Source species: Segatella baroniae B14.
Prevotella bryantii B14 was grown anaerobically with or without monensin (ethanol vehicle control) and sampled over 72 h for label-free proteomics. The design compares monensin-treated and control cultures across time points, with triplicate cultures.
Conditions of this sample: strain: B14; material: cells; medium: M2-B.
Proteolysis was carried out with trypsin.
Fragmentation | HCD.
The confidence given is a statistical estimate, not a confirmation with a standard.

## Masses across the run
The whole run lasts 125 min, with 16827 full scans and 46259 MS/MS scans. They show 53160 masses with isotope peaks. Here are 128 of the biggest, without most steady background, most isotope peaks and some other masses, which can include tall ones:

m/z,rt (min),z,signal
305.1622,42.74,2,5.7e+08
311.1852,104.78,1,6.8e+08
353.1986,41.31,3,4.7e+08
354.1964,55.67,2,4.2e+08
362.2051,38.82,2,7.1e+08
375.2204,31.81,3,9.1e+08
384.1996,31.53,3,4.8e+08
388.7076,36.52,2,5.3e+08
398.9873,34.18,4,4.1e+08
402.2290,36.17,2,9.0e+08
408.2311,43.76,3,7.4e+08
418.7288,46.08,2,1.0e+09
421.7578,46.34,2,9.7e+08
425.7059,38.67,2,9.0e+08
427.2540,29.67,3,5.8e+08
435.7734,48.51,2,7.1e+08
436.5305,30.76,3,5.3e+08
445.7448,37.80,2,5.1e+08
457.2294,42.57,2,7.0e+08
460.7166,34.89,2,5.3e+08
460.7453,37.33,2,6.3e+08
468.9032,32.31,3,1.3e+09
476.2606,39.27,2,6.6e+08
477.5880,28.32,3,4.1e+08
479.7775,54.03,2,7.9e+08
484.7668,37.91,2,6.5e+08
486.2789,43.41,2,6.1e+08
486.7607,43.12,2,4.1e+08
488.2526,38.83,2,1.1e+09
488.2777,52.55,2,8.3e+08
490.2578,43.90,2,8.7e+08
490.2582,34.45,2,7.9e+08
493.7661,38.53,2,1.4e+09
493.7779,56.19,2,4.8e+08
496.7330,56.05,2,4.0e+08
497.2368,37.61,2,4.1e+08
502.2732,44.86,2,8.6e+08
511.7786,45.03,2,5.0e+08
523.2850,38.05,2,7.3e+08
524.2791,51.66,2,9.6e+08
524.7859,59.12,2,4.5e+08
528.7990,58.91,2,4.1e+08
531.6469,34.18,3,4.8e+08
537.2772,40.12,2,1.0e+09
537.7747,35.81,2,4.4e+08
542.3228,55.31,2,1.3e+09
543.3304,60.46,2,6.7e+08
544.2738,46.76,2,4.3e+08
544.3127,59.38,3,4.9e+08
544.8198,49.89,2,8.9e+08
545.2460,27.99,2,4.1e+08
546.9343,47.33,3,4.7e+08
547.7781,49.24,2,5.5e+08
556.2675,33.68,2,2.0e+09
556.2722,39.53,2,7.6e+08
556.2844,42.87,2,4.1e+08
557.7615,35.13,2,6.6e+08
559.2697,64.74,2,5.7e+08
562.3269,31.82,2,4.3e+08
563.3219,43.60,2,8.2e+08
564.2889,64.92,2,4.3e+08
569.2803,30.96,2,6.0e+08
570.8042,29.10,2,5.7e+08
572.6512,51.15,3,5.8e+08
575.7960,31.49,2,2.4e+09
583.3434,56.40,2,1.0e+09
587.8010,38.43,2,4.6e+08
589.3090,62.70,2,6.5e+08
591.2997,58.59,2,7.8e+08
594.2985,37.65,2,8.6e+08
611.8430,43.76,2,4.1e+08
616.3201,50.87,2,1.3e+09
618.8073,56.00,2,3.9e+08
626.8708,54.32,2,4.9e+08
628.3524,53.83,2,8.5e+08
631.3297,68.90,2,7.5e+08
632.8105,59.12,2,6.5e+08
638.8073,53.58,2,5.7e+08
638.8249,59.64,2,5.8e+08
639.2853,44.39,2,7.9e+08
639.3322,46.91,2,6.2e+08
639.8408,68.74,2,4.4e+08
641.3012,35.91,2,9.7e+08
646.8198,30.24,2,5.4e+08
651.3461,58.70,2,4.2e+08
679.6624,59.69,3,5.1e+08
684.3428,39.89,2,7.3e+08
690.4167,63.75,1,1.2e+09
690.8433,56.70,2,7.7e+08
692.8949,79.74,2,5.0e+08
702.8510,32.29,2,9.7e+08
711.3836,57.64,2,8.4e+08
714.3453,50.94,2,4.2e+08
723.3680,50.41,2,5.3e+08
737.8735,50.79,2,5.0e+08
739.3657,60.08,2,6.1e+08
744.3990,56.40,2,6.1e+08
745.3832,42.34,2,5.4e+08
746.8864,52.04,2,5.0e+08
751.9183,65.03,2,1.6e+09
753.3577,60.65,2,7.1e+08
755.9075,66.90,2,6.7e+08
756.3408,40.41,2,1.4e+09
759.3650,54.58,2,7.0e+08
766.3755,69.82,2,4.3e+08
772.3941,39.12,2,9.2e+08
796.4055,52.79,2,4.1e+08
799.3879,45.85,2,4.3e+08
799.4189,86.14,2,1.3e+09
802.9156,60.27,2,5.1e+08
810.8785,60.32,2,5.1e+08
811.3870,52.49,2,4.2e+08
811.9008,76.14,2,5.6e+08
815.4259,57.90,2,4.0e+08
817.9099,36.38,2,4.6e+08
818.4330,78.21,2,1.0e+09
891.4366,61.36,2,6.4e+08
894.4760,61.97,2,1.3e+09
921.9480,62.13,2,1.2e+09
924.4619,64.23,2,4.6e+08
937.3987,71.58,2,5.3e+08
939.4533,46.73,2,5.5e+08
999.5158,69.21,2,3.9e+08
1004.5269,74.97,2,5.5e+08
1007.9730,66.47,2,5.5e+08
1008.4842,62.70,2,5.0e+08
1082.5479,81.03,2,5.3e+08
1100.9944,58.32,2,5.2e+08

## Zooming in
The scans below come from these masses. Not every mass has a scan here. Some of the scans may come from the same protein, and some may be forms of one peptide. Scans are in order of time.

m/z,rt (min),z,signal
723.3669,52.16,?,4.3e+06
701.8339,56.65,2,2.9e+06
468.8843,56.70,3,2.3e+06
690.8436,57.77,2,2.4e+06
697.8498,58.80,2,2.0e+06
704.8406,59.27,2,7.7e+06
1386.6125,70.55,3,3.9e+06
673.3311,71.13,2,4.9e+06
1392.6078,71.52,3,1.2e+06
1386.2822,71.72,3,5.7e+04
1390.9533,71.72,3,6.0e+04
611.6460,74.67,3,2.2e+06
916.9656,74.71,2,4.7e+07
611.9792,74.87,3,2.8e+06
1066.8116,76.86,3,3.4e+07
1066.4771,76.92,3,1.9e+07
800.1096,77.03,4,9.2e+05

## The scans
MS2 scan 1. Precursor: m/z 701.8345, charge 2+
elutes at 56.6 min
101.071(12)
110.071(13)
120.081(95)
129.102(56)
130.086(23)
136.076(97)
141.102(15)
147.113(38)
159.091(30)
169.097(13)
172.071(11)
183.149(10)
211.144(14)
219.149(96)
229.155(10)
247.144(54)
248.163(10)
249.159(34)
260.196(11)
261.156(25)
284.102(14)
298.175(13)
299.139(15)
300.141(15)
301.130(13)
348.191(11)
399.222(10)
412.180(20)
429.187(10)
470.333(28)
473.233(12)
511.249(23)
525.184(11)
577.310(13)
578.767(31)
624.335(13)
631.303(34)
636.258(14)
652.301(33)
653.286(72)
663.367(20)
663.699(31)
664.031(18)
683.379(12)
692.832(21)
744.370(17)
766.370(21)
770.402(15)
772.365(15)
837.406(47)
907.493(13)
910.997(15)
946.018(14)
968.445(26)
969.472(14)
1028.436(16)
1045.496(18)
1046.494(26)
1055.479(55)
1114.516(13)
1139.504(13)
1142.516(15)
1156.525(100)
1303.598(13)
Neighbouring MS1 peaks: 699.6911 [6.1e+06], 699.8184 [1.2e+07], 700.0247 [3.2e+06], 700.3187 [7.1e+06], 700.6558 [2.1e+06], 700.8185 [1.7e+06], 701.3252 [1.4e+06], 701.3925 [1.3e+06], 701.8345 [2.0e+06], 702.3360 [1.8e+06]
Candidate peptides:
* VFTSMAIPGSENK plus a sodium ion in place of a proton (+21.982 Da), site not determined (probable, 90%)
From: Outer membrane protein (PBR_0330, D8DXY1, Segatella baroniae)
Assigned peaks: 147.113 y1 | 261.156 y2 | 412.180 y3 | 653.286 y6 | 766.370 y7 | 837.406 y8 | 968.445 y9 | 1055.479 y10 | 1156.525 y11 | 578.767 y11 2+ | 1303.598 y12 | 652.301 y12 2+ | 247.144 b2 | 348.191 b3 | 1142.516 b11 | 129.102 y1-H2O | 130.086 y1-NH3 | 636.258 y6-NH3 | 1139.504 y11-NH3 | 219.149 a2 | 1114.516 a11 | 692.832 precursor-H2O 2+ | 183.149 int. IP-CO | 211.144 int. IP | 120.081 immonium F

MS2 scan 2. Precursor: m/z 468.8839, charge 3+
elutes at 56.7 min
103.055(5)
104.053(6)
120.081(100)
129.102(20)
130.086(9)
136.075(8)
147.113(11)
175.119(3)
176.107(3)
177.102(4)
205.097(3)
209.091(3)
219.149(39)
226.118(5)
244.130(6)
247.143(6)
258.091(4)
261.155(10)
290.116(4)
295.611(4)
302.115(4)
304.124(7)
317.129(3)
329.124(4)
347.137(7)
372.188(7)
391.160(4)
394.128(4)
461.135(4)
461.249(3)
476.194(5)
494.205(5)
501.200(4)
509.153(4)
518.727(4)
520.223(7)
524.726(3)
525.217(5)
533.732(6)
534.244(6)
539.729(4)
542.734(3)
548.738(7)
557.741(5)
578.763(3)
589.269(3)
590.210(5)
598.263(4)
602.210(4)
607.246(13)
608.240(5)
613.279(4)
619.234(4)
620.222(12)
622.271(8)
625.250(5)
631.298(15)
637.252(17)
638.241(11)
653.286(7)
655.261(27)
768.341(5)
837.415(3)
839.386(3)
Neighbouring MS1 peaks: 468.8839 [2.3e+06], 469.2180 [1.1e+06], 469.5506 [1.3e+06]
Relative to scan 1, the neutral mass is about 1.98 Da heavier. The peaks in common include scan 1's b2, y1 and y2. Shifted by that mass, divided by the ion's charge: scan 1's y6 to 655.261, y7 to 768.341, y8 to 839.386, y12 2+ to 653.286.
Candidate peptides:
* VFTSMAIPGSENK with an aluminium ion in place of three protons (+23.958 Da); the site is not settled (probable, 90%)
From: Outer membrane protein (PBR_0330, D8DXY1, Segatella baroniae)
Assigned peaks: 147.113 y1 | 261.155 y2 | 655.261 y6 | 768.341 y7 | 839.386 y8 | 653.286 y12 2+ | 247.143 b2 | 129.102 y1-H2O | 130.086 y1-NH3 | 244.130 y2-NH3 | 637.252 y6-H2O | 638.241 y6-NH3 | 520.223 y10-H2O 2+ | 219.149 a2 | 290.116 int. SMA | 509.153 int. PGSE[Cation:Al]N | 104.053 immonium M | 120.081 immonium F

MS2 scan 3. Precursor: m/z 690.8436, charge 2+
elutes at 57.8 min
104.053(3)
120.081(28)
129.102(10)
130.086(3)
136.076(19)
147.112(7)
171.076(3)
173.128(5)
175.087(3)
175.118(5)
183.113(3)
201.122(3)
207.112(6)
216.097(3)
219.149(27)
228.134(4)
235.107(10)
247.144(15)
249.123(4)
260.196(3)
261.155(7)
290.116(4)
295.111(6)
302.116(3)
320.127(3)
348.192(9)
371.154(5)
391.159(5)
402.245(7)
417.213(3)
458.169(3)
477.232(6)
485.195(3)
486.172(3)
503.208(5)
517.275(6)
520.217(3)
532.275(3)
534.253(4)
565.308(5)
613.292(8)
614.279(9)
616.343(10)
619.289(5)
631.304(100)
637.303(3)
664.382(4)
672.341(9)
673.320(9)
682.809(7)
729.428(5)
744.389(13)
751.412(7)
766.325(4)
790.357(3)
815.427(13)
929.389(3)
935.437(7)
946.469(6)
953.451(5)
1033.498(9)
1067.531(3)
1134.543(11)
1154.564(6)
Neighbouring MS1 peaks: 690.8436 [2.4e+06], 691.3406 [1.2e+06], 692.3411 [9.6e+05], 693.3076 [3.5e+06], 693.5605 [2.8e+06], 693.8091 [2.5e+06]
Relative to scan 1, this peptide measures about 21.98 Da lighter. Shared peaks include that scan's b2, b3, y1 and y2. Shifted by that mass: scan 1's y6 to 631.304, y7 to 744.389, y8 to 815.427, y9 to 946.469, y10 to 1033.498.
Candidate peptides:
* VFTSMAIPGSENK (secure, 99%)
From: Outer membrane protein (PBR_0330, D8DXY1, Segatella baroniae)
Assigned peaks: 147.112 y1 | 261.155 y2 | 477.232 y4 | 534.253 y5 | 631.304 y6 | 744.389 y7 | 815.427 y8 | 946.469 y9 | 1033.498 y10 | 1134.543 y11 | 247.144 b2 | 348.192 b3 | 637.303 b6 | 129.102 y1-H2O | 130.086 y1-NH3 | 613.292 y6-H2O | 614.279 y6-NH3 | 417.213 b4-H2O | 619.289 b6-H2O | 219.149 a2 | 249.123 int. FT | 290.116 int. SMA | 302.116 int. TSM-H2O | 320.127 int. TSM | 371.154 int. PGSE | 104.053 immonium M | 120.081 immonium F

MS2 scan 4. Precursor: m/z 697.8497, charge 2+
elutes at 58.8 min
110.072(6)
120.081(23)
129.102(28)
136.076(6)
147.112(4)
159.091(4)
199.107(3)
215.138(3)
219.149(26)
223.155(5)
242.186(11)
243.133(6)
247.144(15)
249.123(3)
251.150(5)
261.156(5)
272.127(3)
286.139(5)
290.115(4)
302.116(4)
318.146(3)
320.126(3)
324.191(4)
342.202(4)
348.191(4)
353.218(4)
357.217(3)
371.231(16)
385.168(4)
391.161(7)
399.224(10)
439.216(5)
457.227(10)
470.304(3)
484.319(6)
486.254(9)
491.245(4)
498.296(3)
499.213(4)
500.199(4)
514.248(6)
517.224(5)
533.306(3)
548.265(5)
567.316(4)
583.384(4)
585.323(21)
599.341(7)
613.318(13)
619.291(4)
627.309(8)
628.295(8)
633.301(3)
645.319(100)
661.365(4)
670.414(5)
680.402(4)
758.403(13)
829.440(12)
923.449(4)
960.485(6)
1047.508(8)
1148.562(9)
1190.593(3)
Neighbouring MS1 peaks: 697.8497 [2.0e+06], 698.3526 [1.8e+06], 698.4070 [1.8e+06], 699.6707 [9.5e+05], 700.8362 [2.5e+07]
Compared with scan 3, the neutral mass is about 14.01 Da heavier. The peaks in common include scan 3's b2, b3, y1 and y2. Shifted by that mass: that scan's y4 to 491.245, y5 to 548.265, y6 to 645.319, y7 to 758.403, y8 to 829.440.
Candidate peptides:
* VFTSMAIPGSE[Methyl]NK (probable, 85%)
From: Outer membrane protein (PBR_0330, D8DXY1, Segatella baroniae)
Assigned peaks: 147.112 y1 | 261.156 y2 | 491.245 y4 | 548.265 y5 | 645.319 y6 | 758.403 y7 | 829.440 y8 | 960.485 y9 | 1047.508 y10 | 1148.562 y11 | 247.144 b2 | 348.191 b3 | 129.102 y1-H2O | 627.309 y6-H2O | 628.295 y6-NH3 | 619.291 b6-H2O | 219.149 a2 | 249.123 int. FT | 290.115 int. SMA | 302.116 int. TSM-H2O | 320.126 int. TSM | 385.168 int. PGSE[Methyl] | 391.161 int. TSMA | 499.213 int. PGSE[Methyl]N | 120.081 immonium F

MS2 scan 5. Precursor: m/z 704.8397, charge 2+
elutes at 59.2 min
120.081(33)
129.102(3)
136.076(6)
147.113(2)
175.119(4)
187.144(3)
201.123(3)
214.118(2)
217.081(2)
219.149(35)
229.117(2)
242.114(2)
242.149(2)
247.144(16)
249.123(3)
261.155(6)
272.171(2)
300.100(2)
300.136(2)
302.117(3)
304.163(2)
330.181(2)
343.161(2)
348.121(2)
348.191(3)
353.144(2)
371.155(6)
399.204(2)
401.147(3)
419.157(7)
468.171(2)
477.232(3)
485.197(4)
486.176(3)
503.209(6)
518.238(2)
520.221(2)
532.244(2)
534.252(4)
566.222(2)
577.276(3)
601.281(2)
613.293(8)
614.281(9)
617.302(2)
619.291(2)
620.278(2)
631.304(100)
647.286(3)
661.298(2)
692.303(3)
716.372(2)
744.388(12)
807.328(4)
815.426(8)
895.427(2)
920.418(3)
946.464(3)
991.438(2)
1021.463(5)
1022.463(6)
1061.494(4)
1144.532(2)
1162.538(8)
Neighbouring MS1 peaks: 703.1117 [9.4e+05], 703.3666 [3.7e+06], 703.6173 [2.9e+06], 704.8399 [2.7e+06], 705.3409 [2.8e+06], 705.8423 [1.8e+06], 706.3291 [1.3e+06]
Relative to scan 3, the neutral mass is about 27.99 Da heavier. The peaks in common include scan 3's y1, y2, y4, y5, y6, y7, y8 and y9. Moved by the same mass: scan 3's y10 to 1061.494, y11 to 1162.538.
Candidate peptides:
* VFTS[Formyl]MAIPGSENK (probable, 90%)
From: Outer membrane protein (PBR_0330, D8DXY1, Segatella baroniae)
Assigned peaks: 147.113 y1 | 261.155 y2 | 477.232 y4 | 534.252 y5 | 631.304 y6 | 744.388 y7 | 815.426 y8 | 946.464 y9 | 1061.494 y10 | 1162.538 y11 | 247.144 b2 | 348.191 b3 | 129.102 y1-H2O | 613.293 y6-H2O | 614.281 y6-NH3 | 1144.532 y11-H2O | 330.181 b3-H2O | 647.286 b6-H2O | 219.149 a2 | 217.081 int. TS[Formyl] | 242.114 int. PGS | 249.123 int. FT | 348.121 int. TS[Formyl]M | 371.155 int. PGSE | 419.157 int. TS[Formyl]MA | 485.197 int. PGSEN | 120.081 immonium F

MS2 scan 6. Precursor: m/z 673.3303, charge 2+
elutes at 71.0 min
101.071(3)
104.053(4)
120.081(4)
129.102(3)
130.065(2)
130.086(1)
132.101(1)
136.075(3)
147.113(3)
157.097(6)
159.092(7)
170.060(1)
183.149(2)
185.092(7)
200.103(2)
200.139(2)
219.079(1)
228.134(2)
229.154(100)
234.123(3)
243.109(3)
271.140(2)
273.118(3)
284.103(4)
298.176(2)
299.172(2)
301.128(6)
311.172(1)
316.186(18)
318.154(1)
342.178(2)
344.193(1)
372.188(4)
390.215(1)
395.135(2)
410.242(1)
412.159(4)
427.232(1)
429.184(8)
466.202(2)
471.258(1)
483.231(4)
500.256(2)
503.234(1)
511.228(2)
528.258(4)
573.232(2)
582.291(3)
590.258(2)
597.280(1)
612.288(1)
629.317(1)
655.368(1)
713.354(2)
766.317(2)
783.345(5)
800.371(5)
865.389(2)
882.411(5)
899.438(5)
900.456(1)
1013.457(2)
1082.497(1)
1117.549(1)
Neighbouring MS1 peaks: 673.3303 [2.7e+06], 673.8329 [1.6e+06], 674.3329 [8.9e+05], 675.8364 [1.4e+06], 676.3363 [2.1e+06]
Candidate peptides:
* WNQVTGNVMSPL (secure, 99%)
From: Outer membrane protein (PBR_0330, D8DXY1, Segatella baroniae)
Assigned peaks: 132.101 y1 | 229.154 y2 | 316.186 y3 | 301.128 b2 | 429.184 b3 | 528.258 b4 | 800.371 b7 | 899.438 b8 | 298.176 y3-H2O | 900.456 y9-NH3 | 284.103 b2-NH3 | 412.159 b3-NH3 | 511.228 b4-NH3 | 612.288 b5-NH3 | 783.345 b7-NH3 | 882.411 b8-NH3 | 1013.457 b9-NH3 | 157.097 int. SP-CO | 185.092 int. SP | 200.139 int. QV-CO | 219.079 int. MS | 228.134 int. QV | 243.109 int. NQ | 271.140 int. GNV | 273.118 int. TGN | 342.178 int. NQV | 372.188 int. VTGN | 101.071 immonium Q | 104.053 immonium M | 159.092 immonium W

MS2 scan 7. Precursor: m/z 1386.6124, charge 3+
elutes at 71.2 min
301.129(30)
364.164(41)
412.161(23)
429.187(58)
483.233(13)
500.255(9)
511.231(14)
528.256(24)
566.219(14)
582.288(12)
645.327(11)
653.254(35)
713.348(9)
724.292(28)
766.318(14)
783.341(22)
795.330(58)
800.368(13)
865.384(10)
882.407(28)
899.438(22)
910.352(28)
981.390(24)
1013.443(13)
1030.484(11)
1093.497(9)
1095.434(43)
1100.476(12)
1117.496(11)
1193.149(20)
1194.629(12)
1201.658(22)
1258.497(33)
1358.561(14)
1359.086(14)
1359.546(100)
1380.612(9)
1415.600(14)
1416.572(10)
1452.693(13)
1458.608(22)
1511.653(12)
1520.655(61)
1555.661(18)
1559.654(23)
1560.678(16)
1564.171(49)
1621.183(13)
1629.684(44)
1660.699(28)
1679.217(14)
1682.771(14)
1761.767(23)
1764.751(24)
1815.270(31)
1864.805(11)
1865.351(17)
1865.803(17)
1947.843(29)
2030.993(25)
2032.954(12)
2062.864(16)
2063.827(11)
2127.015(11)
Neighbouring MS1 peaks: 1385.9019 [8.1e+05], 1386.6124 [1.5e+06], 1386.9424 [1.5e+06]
Candidate peptides:
* WNQVTGNVMSPLNSSVENHDWTTTVTYNADAASSDGC[Carbamidomethyl]K isolated at M+1 (secure, 99%)
From: Outer membrane protein (PBR_0330, D8DXY1, Segatella baroniae)
Assigned peaks: 364.164 y3 | 566.219 y5 | 653.254 y6 | 724.292 y7 | 795.330 y8 | 910.352 y9 | 981.390 y10 | 1095.434 y11 | 1258.497 y12 | 1359.546 y13 | 1458.608 y14 | 1559.654 y15 | 1660.699 y16 | 1761.767 y17 | 1947.843 y18 | 2062.864 y19 | 1100.476 y20 2+ | 1358.561 y25 2+ | 1415.600 y26 2+ | 1520.655 y28 2+ | 1564.171 y29 2+ | 1629.684 y30 2+ | 1679.217 y31 2+ | 1764.751 y33 2+ | 1815.270 y34 2+ | 1864.805 y35 2+ | 301.129 b2 | 429.187 b3 | 528.256 b4 | 800.368 b7 | 899.438 b8 | 1030.484 b9 | 1117.496 b10 | 1511.653 y28-H2O 2+ | 1555.661 y29-NH3 2+ | 1621.183 y30-NH3 2+ | 412.161 b3-NH3 | 511.231 b4-NH3 | 783.341 b7-NH3 | 882.407 b8-NH3 | 1013.443 b9-NH3 | 1380.612 precursor-NH3 3+

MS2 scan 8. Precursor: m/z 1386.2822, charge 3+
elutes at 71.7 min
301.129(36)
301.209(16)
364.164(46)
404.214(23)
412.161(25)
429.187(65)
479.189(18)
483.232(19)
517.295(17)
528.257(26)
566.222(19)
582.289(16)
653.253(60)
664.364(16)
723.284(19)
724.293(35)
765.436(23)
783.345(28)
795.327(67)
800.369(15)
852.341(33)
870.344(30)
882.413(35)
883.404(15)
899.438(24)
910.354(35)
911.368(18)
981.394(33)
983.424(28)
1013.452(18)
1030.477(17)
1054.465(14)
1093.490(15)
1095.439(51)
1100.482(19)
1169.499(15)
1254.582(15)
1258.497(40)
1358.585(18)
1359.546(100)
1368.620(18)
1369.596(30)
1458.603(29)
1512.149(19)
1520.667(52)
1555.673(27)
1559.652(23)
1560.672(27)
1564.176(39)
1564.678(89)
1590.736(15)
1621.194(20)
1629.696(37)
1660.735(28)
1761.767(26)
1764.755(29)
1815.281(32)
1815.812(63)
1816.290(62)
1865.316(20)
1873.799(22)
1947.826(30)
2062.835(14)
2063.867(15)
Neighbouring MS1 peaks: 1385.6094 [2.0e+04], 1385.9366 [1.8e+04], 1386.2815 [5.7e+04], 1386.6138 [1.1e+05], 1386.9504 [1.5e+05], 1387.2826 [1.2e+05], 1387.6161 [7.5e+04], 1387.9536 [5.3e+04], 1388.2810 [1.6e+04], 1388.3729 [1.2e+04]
Against scan 6, the neutral mass is about 2811.18 Da heavier. Recurring here: scan 6's b2, b3, b4, b7 and b8.
Candidate peptides:
* WNQVTGNVMSPLNSSVENHDWTTTVTYNADAASSDGC[Carbamidomethyl]K (secure, 99%)
From: Outer membrane protein (PBR_0330, D8DXY1, Segatella baroniae)
Assigned peaks: 364.164 y3 | 479.189 y4 | 566.222 y5 | 653.253 y6 | 724.293 y7 | 795.327 y8 | 910.354 y9 | 981.394 y10 | 1095.439 y11 | 1258.497 y12 | 1359.546 y13 | 1458.603 y14 | 1559.652 y15 | 1660.735 y16 | 1761.767 y17 | 1947.826 y18 | 2062.835 y19 | 1100.482 y20 2+ | 1358.585 y25 2+ | 1520.667 y28 2+ | 1564.176 y29 2+ | 1629.696 y30 2+ | 1764.755 y33 2+ | 1815.281 y34 2+ | 301.129 b2 | 429.187 b3 | 528.257 b4 | 800.369 b7 | 899.438 b8 | 1030.477 b9 | 1512.149 y28-NH3 2+ | 1555.673 y29-NH3 2+ | 1621.194 y30-NH3 2+ | 412.161 b3-NH3 | 783.345 b7-NH3 | 882.413 b8-NH3 | 1013.452 b9-NH3 | 1564.678 y29 2+ iso1

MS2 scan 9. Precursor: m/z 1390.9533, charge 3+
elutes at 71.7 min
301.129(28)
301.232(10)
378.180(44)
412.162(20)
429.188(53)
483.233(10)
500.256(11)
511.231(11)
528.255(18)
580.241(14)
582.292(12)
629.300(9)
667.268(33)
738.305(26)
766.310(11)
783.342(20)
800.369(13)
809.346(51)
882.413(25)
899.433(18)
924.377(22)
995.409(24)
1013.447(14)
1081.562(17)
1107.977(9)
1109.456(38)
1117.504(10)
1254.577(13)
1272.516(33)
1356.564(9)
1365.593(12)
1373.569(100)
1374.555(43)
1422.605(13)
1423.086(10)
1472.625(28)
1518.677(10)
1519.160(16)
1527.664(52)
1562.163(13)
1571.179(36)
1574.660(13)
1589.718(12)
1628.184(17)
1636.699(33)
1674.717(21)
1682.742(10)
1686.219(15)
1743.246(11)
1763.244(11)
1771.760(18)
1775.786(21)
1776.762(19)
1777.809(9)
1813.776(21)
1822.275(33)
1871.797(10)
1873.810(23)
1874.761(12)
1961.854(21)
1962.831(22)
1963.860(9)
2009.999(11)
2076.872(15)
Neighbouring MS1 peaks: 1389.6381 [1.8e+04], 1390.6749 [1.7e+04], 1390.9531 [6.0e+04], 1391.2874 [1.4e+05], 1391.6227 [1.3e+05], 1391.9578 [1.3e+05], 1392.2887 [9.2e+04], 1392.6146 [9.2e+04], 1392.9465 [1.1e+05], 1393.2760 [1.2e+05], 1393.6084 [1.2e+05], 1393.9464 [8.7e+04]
Compared with scan 8, the neutral mass is about 14.01 Da heavier. The peaks in common include that scan's b2, b3, b4, b7 and b8. Moved by the same mass: scan 8's y3 to 378.180, y5 to 580.241, y6 to 667.268, y7 to 738.305, y8 to 809.346.
Candidate peptides:
* WNQVTGNVMSPLNSSVENHDWTTTVTYNADAASSDGC[Propionamide]K (favoured, 75%)
From: Outer membrane protein (PBR_0330, D8DXY1, Segatella baroniae), if the peptide is right
Assigned peaks: 378.180 y3 | 580.241 y5 | 667.268 y6 | 738.305 y7 | 809.346 y8 | 924.377 y9 | 995.409 y10 | 1109.456 y11 | 1272.516 y12 | 1373.569 y13 | 1472.625 y14 | 1674.717 y16 | 1775.786 y17 | 1961.854 y18 | 2076.872 y19 | 1365.593 y25 2+ | 1422.605 y26 2+ | 1527.664 y28 2+ | 1571.179 y29 2+ | 1636.699 y30 2+ | 1686.219 y31 2+ | 1743.246 y32 2+ | 1771.760 y33 2+ | 1822.275 y34 2+ | 1871.797 y35 2+ | 301.129 b2 | 429.188 b3 | 528.255 b4 | 629.300 b5 | 800.369 b7 | 899.433 b8 | 1117.504 b10 | 1518.677 y28-H2O 2+ | 1519.160 y28-NH3 2+ | 1562.163 y29-H2O 2+ | 1628.184 y30-NH3 2+ | 1763.244 y33-NH3 2+ | 1813.776 y34-NH3 2+ | 412.162 b3-NH3 | 511.231 b4-NH3 | 783.342 b7-NH3 | 882.413 b8-NH3 | 1013.447 b9-NH3 | 500.256 a4

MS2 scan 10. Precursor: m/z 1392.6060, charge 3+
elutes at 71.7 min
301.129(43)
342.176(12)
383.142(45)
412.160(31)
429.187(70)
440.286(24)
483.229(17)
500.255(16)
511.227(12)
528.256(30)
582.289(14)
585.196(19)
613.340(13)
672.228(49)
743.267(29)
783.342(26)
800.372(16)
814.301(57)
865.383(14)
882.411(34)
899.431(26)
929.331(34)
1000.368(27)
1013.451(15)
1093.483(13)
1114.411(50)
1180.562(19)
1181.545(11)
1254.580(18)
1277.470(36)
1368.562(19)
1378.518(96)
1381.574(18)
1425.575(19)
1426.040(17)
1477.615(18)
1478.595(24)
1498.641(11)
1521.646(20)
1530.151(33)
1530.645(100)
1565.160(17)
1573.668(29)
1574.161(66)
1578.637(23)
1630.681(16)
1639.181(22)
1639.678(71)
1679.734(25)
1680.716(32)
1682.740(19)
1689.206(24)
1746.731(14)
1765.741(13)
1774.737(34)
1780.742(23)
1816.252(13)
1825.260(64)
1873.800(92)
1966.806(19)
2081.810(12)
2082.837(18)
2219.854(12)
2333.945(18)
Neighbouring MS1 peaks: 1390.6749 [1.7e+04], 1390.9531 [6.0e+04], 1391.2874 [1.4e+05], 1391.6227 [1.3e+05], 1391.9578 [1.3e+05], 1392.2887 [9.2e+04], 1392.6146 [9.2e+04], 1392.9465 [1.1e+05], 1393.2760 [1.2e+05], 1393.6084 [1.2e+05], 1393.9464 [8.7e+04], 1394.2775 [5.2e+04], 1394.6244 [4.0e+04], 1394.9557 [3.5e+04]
Candidate peptides:
* WNQVTGNVMSPLNSSVENHDW[Oxidation]TTTVTYNADAASSDGC[Carbamidomethyl]K isolated at M+3 (outside chance, 20%)
* WNQVTGNVM[Oxidation]SPLNSSVENHDWTTTVTYN[Deamidated]ADAASSDGC[Carbamidomethyl]K isolated at M+2 (outside chance, 10%)
* WNQVTGNVM[Oxidation]SPLNSSVEN[Deamidated]HDWTTTVTYNADAASSDGC[Carbamidomethyl]K isolated at M+2 (outside chance, 10%)
* WNQVTGNVM[Oxidation]SPLN[Deamidated]SSVENHDWTTTVTYNADAASSDGC[Carbamidomethyl]K isolated at M+2 (outside chance, 10%)
From: Outer membrane protein (PBR_0330, D8DXY1, Segatella baroniae), if the peptide is right
Assigned peaks (top candidate): 301.129 b2 | 429.187 b3 | 528.256 b4 | 800.372 b7 | 899.431 b8 | 412.160 b3-NH3 | 511.227 b4-NH3 | 783.342 b7-NH3 | 882.411 b8-NH3 | 1013.451 b9-NH3

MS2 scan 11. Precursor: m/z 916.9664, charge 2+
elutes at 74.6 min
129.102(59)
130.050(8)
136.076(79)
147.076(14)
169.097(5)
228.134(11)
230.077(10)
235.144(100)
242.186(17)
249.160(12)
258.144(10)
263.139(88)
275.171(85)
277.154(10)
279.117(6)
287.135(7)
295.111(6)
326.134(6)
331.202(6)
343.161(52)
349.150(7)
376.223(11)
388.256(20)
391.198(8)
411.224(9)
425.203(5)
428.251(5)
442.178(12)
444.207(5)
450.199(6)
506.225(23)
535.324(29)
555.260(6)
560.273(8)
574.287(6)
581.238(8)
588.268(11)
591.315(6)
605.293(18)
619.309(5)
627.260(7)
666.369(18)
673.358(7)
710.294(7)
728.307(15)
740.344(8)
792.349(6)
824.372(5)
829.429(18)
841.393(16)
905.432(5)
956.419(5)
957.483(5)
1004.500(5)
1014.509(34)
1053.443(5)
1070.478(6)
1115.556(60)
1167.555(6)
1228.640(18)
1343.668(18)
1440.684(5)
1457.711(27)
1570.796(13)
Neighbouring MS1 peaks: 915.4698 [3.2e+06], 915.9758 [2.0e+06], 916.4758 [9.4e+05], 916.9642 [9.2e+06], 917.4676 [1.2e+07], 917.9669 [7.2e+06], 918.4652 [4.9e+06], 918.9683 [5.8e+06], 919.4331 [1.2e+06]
Candidate peptides:
* VYLNDITGQYMFIKQ (secure, 99%)
From: Outer membrane protein (PBR_0330, D8DXY1, Segatella baroniae)
Assigned peaks: 147.076 y1 | 275.171 y2 | 388.256 y3 | 535.324 y4 | 666.369 y5 | 829.429 y6 | 957.483 y7 | 1014.509 y8 | 1115.556 y9 | 1228.640 y10 | 1343.668 y11 | 1457.711 y12 | 1570.796 y13 | 263.139 b2 | 376.223 b3 | 605.293 b5 | 1004.500 b9 | 130.050 y1-NH3 | 258.144 y2-NH3 | 1440.684 y12-NH3 | 588.268 b5-NH3 | 235.144 a2 | 228.134 int. LN | 230.077 int. ND | 242.186 int. IK | 249.160 int. YL-CO | 277.154 int. YL | 279.117 int. MF | 287.135 int. TGQ | 295.111 int. YM | 343.161 int. LND | 349.150 int. GQY | 391.198 int. YLN | 442.178 int. YMF | 444.207 int. NDIT | 450.199 int. TGQY | 506.225 int. YLND | 555.260 int. YMFI | 136.076 immonium Y

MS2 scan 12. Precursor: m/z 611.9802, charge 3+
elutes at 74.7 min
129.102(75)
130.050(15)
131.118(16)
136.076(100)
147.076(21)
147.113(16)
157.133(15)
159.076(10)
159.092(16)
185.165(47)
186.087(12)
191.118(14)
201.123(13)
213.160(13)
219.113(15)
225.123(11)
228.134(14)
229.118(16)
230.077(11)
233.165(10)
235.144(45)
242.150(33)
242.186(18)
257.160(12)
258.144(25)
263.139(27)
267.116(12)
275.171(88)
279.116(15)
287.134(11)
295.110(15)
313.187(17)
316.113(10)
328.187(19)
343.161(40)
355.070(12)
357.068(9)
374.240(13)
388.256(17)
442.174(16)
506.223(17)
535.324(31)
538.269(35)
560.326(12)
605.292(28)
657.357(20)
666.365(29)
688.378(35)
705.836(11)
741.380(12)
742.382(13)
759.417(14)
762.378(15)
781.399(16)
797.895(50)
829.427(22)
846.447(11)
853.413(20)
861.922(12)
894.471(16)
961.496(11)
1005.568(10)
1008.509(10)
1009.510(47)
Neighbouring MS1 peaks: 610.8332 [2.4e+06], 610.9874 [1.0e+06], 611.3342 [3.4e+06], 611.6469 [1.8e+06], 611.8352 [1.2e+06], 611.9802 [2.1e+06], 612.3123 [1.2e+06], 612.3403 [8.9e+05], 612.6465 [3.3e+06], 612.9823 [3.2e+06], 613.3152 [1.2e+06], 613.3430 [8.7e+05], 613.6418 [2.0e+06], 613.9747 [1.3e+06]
Candidate peptides:
* VYLNDITGQYMFIKQ isolated at M+1 (secure, 99%)
From: Outer membrane protein (PBR_0330, D8DXY1, Segatella baroniae)
Assigned peaks: 147.076 y1 | 275.171 y2 | 388.256 y3 | 535.324 y4 | 666.365 y5 | 829.427 y6 | 263.139 b2 | 605.292 b5 | 130.050 y1-NH3 | 257.160 y2-H2O | 258.144 y2-NH3 | 235.144 a2 | 287.134 int. TGQ | 343.161 int. LND | 506.223 int. YLND | 136.076 immonium Y

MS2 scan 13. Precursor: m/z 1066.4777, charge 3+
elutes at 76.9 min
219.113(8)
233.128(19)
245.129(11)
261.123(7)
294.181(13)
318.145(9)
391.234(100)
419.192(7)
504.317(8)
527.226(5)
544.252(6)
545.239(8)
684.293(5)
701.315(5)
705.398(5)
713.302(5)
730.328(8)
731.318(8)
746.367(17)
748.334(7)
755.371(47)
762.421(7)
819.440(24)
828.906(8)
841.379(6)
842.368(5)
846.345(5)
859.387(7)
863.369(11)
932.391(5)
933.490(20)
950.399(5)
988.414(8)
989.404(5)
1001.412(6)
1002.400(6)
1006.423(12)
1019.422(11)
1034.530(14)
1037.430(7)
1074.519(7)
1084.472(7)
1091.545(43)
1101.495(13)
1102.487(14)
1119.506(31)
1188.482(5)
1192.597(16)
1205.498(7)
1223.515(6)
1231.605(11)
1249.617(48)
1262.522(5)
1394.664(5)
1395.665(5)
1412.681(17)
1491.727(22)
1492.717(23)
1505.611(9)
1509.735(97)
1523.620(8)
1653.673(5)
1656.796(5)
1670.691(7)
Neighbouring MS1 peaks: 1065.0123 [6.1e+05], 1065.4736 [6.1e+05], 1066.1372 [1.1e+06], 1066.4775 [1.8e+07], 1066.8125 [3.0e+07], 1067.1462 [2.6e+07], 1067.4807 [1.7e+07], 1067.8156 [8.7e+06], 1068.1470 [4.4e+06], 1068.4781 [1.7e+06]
Candidate peptides:
* FAANGTWDSSWGSSSFPYGTGTNGGSNIPFK (secure, 99%)
From: Outer membrane protein (PBR_0330, D8DXY1, Segatella baroniae)
Assigned peaks: 294.181 y2 | 391.234 y3 | 504.317 y4 | 705.398 y6 | 762.421 y7 | 819.440 y8 | 933.490 y9 | 1034.530 y10 | 1091.545 y11 | 1192.597 y12 | 1249.617 y13 | 1412.681 y14 | 1509.735 y15 | 755.371 y15 2+ | 1656.796 y16 | 828.906 y16 2+ | 219.113 b2 | 748.334 b7 | 863.369 b8 | 950.399 b9 | 1037.430 b10 | 1223.515 b11 | 1074.519 y11-NH3 | 1231.605 y13-H2O | 1394.664 y14-H2O | 1395.665 y14-NH3 | 1491.727 y15-H2O | 1492.717 y15-NH3 | 746.367 y15-H2O 2+ | 544.252 b6-H2O | 545.239 b6-NH3 | 730.328 b7-H2O | 731.318 b7-NH3 | 846.345 b8-NH3 | 932.391 b9-H2O | 1019.422 b10-H2O | 1205.498 b11-H2O | 1262.522 b12-H2O | 1523.620 b15-H2O | 1670.691 b16-H2O | 233.128 int. PY-CO | 245.129 int. FP | 261.123 int. PY | 318.145 int. PYG | 419.192 int. SSFP

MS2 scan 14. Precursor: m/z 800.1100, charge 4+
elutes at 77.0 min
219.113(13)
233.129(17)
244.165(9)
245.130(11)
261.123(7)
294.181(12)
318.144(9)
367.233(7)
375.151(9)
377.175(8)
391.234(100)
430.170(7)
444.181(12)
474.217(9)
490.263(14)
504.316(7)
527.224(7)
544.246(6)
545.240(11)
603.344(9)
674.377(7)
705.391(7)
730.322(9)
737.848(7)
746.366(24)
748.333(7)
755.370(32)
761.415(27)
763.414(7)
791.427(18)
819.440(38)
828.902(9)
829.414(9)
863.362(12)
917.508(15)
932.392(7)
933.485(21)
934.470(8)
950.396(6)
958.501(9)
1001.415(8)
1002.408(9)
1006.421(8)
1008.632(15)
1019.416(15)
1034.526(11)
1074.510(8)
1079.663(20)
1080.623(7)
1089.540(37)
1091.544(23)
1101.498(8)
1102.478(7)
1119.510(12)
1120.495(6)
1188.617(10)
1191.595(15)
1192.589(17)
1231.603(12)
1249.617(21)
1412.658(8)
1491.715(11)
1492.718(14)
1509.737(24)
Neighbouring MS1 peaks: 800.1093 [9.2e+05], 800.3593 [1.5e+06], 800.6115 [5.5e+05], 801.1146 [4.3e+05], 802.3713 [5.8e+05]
The same neutral mass as scan 13, in a different charge state and at about the same time. The peaks in common include scan 13's y10, y11, y12, y13, y14, y15, y15 2+ and y16 2+.
Candidate peptides:
* FAANGTWDSSWGSSSFPYGTGTNGGSNIPFK (secure, 99%)
From: Outer membrane protein (PBR_0330, D8DXY1, Segatella baroniae)
Assigned peaks: 294.181 y2 | 391.234 y3 | 504.316 y4 | 705.391 y6 | 819.440 y8 | 933.485 y9 | 1034.526 y10 | 1091.544 y11 | 1192.589 y12 | 1249.617 y13 | 1412.658 y14 | 1509.737 y15 | 755.370 y15 2+ | 828.902 y16 2+ | 219.113 b2 | 748.333 b7 | 863.362 b8 | 950.396 b9 | 1074.510 y11-NH3 | 1231.603 y13-H2O | 1491.715 y15-H2O | 1492.718 y15-NH3 | 746.366 y15-H2O 2+ | 444.181 b5-NH3 | 544.246 b6-H2O | 545.240 b6-NH3 | 730.322 b7-H2O | 932.392 b9-H2O | 1019.416 b10-H2O | 233.129 int. PY-CO | 245.130 int. FP | 261.123 int. PY | 318.144 int. PYG

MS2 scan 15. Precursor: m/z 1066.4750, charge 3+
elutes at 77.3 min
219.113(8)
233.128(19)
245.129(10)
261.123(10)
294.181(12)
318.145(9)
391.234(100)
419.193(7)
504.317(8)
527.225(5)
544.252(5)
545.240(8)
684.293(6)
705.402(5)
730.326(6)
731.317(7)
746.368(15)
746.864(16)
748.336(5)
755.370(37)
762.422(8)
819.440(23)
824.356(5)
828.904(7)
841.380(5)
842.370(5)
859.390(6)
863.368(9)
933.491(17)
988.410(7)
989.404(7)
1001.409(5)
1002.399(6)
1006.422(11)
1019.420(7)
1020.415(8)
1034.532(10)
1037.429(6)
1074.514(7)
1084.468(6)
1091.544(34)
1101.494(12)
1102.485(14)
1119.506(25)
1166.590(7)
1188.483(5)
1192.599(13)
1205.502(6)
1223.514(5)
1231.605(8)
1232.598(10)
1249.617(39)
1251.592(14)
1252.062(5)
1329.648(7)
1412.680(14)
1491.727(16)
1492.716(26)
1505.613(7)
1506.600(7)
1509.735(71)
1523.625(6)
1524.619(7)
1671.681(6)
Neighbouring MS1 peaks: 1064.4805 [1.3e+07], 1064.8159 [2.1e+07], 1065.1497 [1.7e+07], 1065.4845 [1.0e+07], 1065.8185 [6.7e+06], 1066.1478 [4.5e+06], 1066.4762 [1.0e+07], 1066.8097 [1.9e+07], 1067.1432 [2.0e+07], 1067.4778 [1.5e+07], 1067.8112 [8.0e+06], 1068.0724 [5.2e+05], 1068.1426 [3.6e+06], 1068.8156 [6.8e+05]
Same neutral mass as scan 14, in a different charge state and at about the same time. Shared peaks include scan 14's y10, y11, y12, y13, y14, y15, y15 2+ and y16 2+.
Candidate peptides:
* FAANGTWDSSWGSSSFPYGTGTNGGSNIPFK (secure, 99%)
From: Outer membrane protein (PBR_0330, D8DXY1, Segatella baroniae)
Assigned peaks: 294.181 y2 | 391.234 y3 | 504.317 y4 | 705.402 y6 | 762.422 y7 | 819.440 y8 | 1034.532 y10 | 1091.544 y11 | 1192.599 y12 | 1249.617 y13 | 1412.680 y14 | 1509.735 y15 | 755.370 y15 2+ | 828.904 y16 2+ | 219.113 b2 | 748.336 b7 | 863.368 b8 | 1037.429 b10 | 1223.514 b11 | 1074.514 y11-NH3 | 1231.605 y13-H2O | 1232.598 y13-NH3 | 1491.727 y15-H2O | 1492.716 y15-NH3 | 746.368 y15-H2O 2+ | 746.864 y15-NH3 2+ | 544.252 b6-H2O | 545.240 b6-NH3 | 730.326 b7-H2O | 731.317 b7-NH3 | 1019.420 b10-H2O | 1020.415 b10-NH3 | 1205.502 b11-H2O | 1523.625 b15-H2O | 1524.619 b15-NH3 | 1671.681 b16-NH3 | 233.128 int. PY-CO | 245.129 int. FP | 261.123 int. PY | 318.145 int. PYG | 419.193 int. SSFP

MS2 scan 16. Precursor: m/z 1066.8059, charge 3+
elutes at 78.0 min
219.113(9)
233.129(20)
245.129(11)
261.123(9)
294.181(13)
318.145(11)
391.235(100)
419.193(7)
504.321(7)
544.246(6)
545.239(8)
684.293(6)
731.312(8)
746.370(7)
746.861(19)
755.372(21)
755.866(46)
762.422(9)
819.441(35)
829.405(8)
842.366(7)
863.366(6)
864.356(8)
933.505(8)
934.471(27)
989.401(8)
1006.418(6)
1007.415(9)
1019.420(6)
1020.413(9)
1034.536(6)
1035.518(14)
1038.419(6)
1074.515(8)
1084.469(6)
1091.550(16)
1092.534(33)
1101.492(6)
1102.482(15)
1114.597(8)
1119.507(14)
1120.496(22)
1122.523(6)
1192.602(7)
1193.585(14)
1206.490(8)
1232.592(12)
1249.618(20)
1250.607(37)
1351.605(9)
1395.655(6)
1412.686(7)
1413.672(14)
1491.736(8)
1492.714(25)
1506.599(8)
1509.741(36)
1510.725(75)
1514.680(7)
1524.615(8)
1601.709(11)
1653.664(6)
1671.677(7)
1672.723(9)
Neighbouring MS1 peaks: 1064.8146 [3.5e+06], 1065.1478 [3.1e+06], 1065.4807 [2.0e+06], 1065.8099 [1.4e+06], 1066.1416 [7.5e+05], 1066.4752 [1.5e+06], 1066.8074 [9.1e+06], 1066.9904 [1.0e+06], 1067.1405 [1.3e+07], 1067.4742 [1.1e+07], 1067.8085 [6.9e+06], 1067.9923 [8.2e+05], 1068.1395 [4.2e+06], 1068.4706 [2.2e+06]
Relative to scan 13, this peptide measures about 0.98 Da heavier. Shared peaks include that scan's b2, b8, y2, y3, y4, y7 and y8. Moved by the same mass: that scan's y9 to 934.471, y10 to 1035.518, y11 to 1092.534, y12 to 1193.585, y13 to 1250.607.
Candidate peptides:
* FAANGTWDSSWGSSSFPYGTGTN[Deamidated]GGSNIPFK (probable, 95%)
From: Outer membrane protein (PBR_0330, D8DXY1, Segatella baroniae)
Assigned peaks: 294.181 y2 | 391.235 y3 | 504.321 y4 | 762.422 y7 | 819.441 y8 | 934.471 y9 | 1035.518 y10 | 1092.534 y11 | 1193.585 y12 | 1250.607 y13 | 1413.672 y14 | 1510.725 y15 | 755.866 y15 2+ | 829.405 y16 2+ | 219.113 b2 | 863.366 b8 | 1074.515 y11-H2O | 1232.592 y13-H2O | 1395.655 y14-H2O | 1492.714 y15-H2O | 746.861 y15-H2O 2+ | 544.246 b6-H2O | 545.239 b6-NH3 | 731.312 b7-NH3 | 1019.420 b10-H2O | 1020.413 b10-NH3 | 1206.490 b11-NH3 | 1524.615 b15-NH3 | 1671.677 b16-NH3 | 233.129 int. PY-CO | 245.129 int. FP | 261.123 int. PY | 318.145 int. PYG | 419.193 int. SSFP

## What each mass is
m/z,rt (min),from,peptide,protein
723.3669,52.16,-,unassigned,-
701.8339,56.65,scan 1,VFTSMAIPGSENK with a sodium ion in place of a proton (+21.982 Da); the site is not settled,Outer membrane protein (D8DXY1)
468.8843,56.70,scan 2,"VFTSMAIPGSENK and an aluminium ion in place of three protons (+23.958 Da), position not fixed by the fragments",Outer membrane protein (D8DXY1)
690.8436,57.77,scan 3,VFTSMAIPGSENK,Outer membrane protein (D8DXY1)
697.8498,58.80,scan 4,VFTSMAIPGSE[Methyl]NK,Outer membrane protein (D8DXY1)
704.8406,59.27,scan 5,VFTS[Formyl]MAIPGSENK,Outer membrane protein (D8DXY1)
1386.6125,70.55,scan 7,WNQVTGNVMSPLNSSVENHDWTTTVTYNADAASSDGC[Carbamidomethyl]K isolated at M+1,Outer membrane protein (D8DXY1)
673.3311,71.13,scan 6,WNQVTGNVMSPL,Outer membrane protein (D8DXY1)
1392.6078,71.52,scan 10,WNQVTGNVMSPLNSSVENHDW[Oxidation]TTTVTYNADAASSDGC[Carbamidomethyl]K isolated at M+3 (only a guess),"Outer membrane protein (D8DXY1), if the peptide is right"
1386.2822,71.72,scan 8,WNQVTGNVMSPLNSSVENHDWTTTVTYNADAASSDGC[Carbamidomethyl]K,Outer membrane protein (D8DXY1)
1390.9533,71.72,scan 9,WNQVTGNVMSPLNSSVENHDWTTTVTYNADAASSDGC[Propionamide]K (uncertain),"Outer membrane protein (D8DXY1), if the peptide is right"
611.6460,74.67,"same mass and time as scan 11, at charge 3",VYLNDITGQYMFIKQ,Outer membrane protein (D8DXY1)
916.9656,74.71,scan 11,VYLNDITGQYMFIKQ,Outer membrane protein (D8DXY1)
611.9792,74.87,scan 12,VYLNDITGQYMFIKQ isolated at M+1,Outer membrane protein (D8DXY1)
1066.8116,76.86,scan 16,FAANGTWDSSWGSSSFPYGTGTN[Deamidated]GGSNIPFK,Outer membrane protein (D8DXY1)
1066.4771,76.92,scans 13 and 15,FAANGTWDSSWGSSSFPYGTGTNGGSNIPFK,Outer membrane protein (D8DXY1)
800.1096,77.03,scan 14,FAANGTWDSSWGSSSFPYGTGTNGGSNIPFK,Outer membrane protein (D8DXY1)

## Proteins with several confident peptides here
- Scans 1, 2, 3, 4, 5, 6, 7, 8, 11, 12, 13, 14, 15 and 16: 5 peptides of Outer membrane protein (PBR_0330, D8DXY1, Segatella baroniae). These scans cover residues 301-382 and 388-402 of its 402 residues. Scans 9 and 10 may belong here too.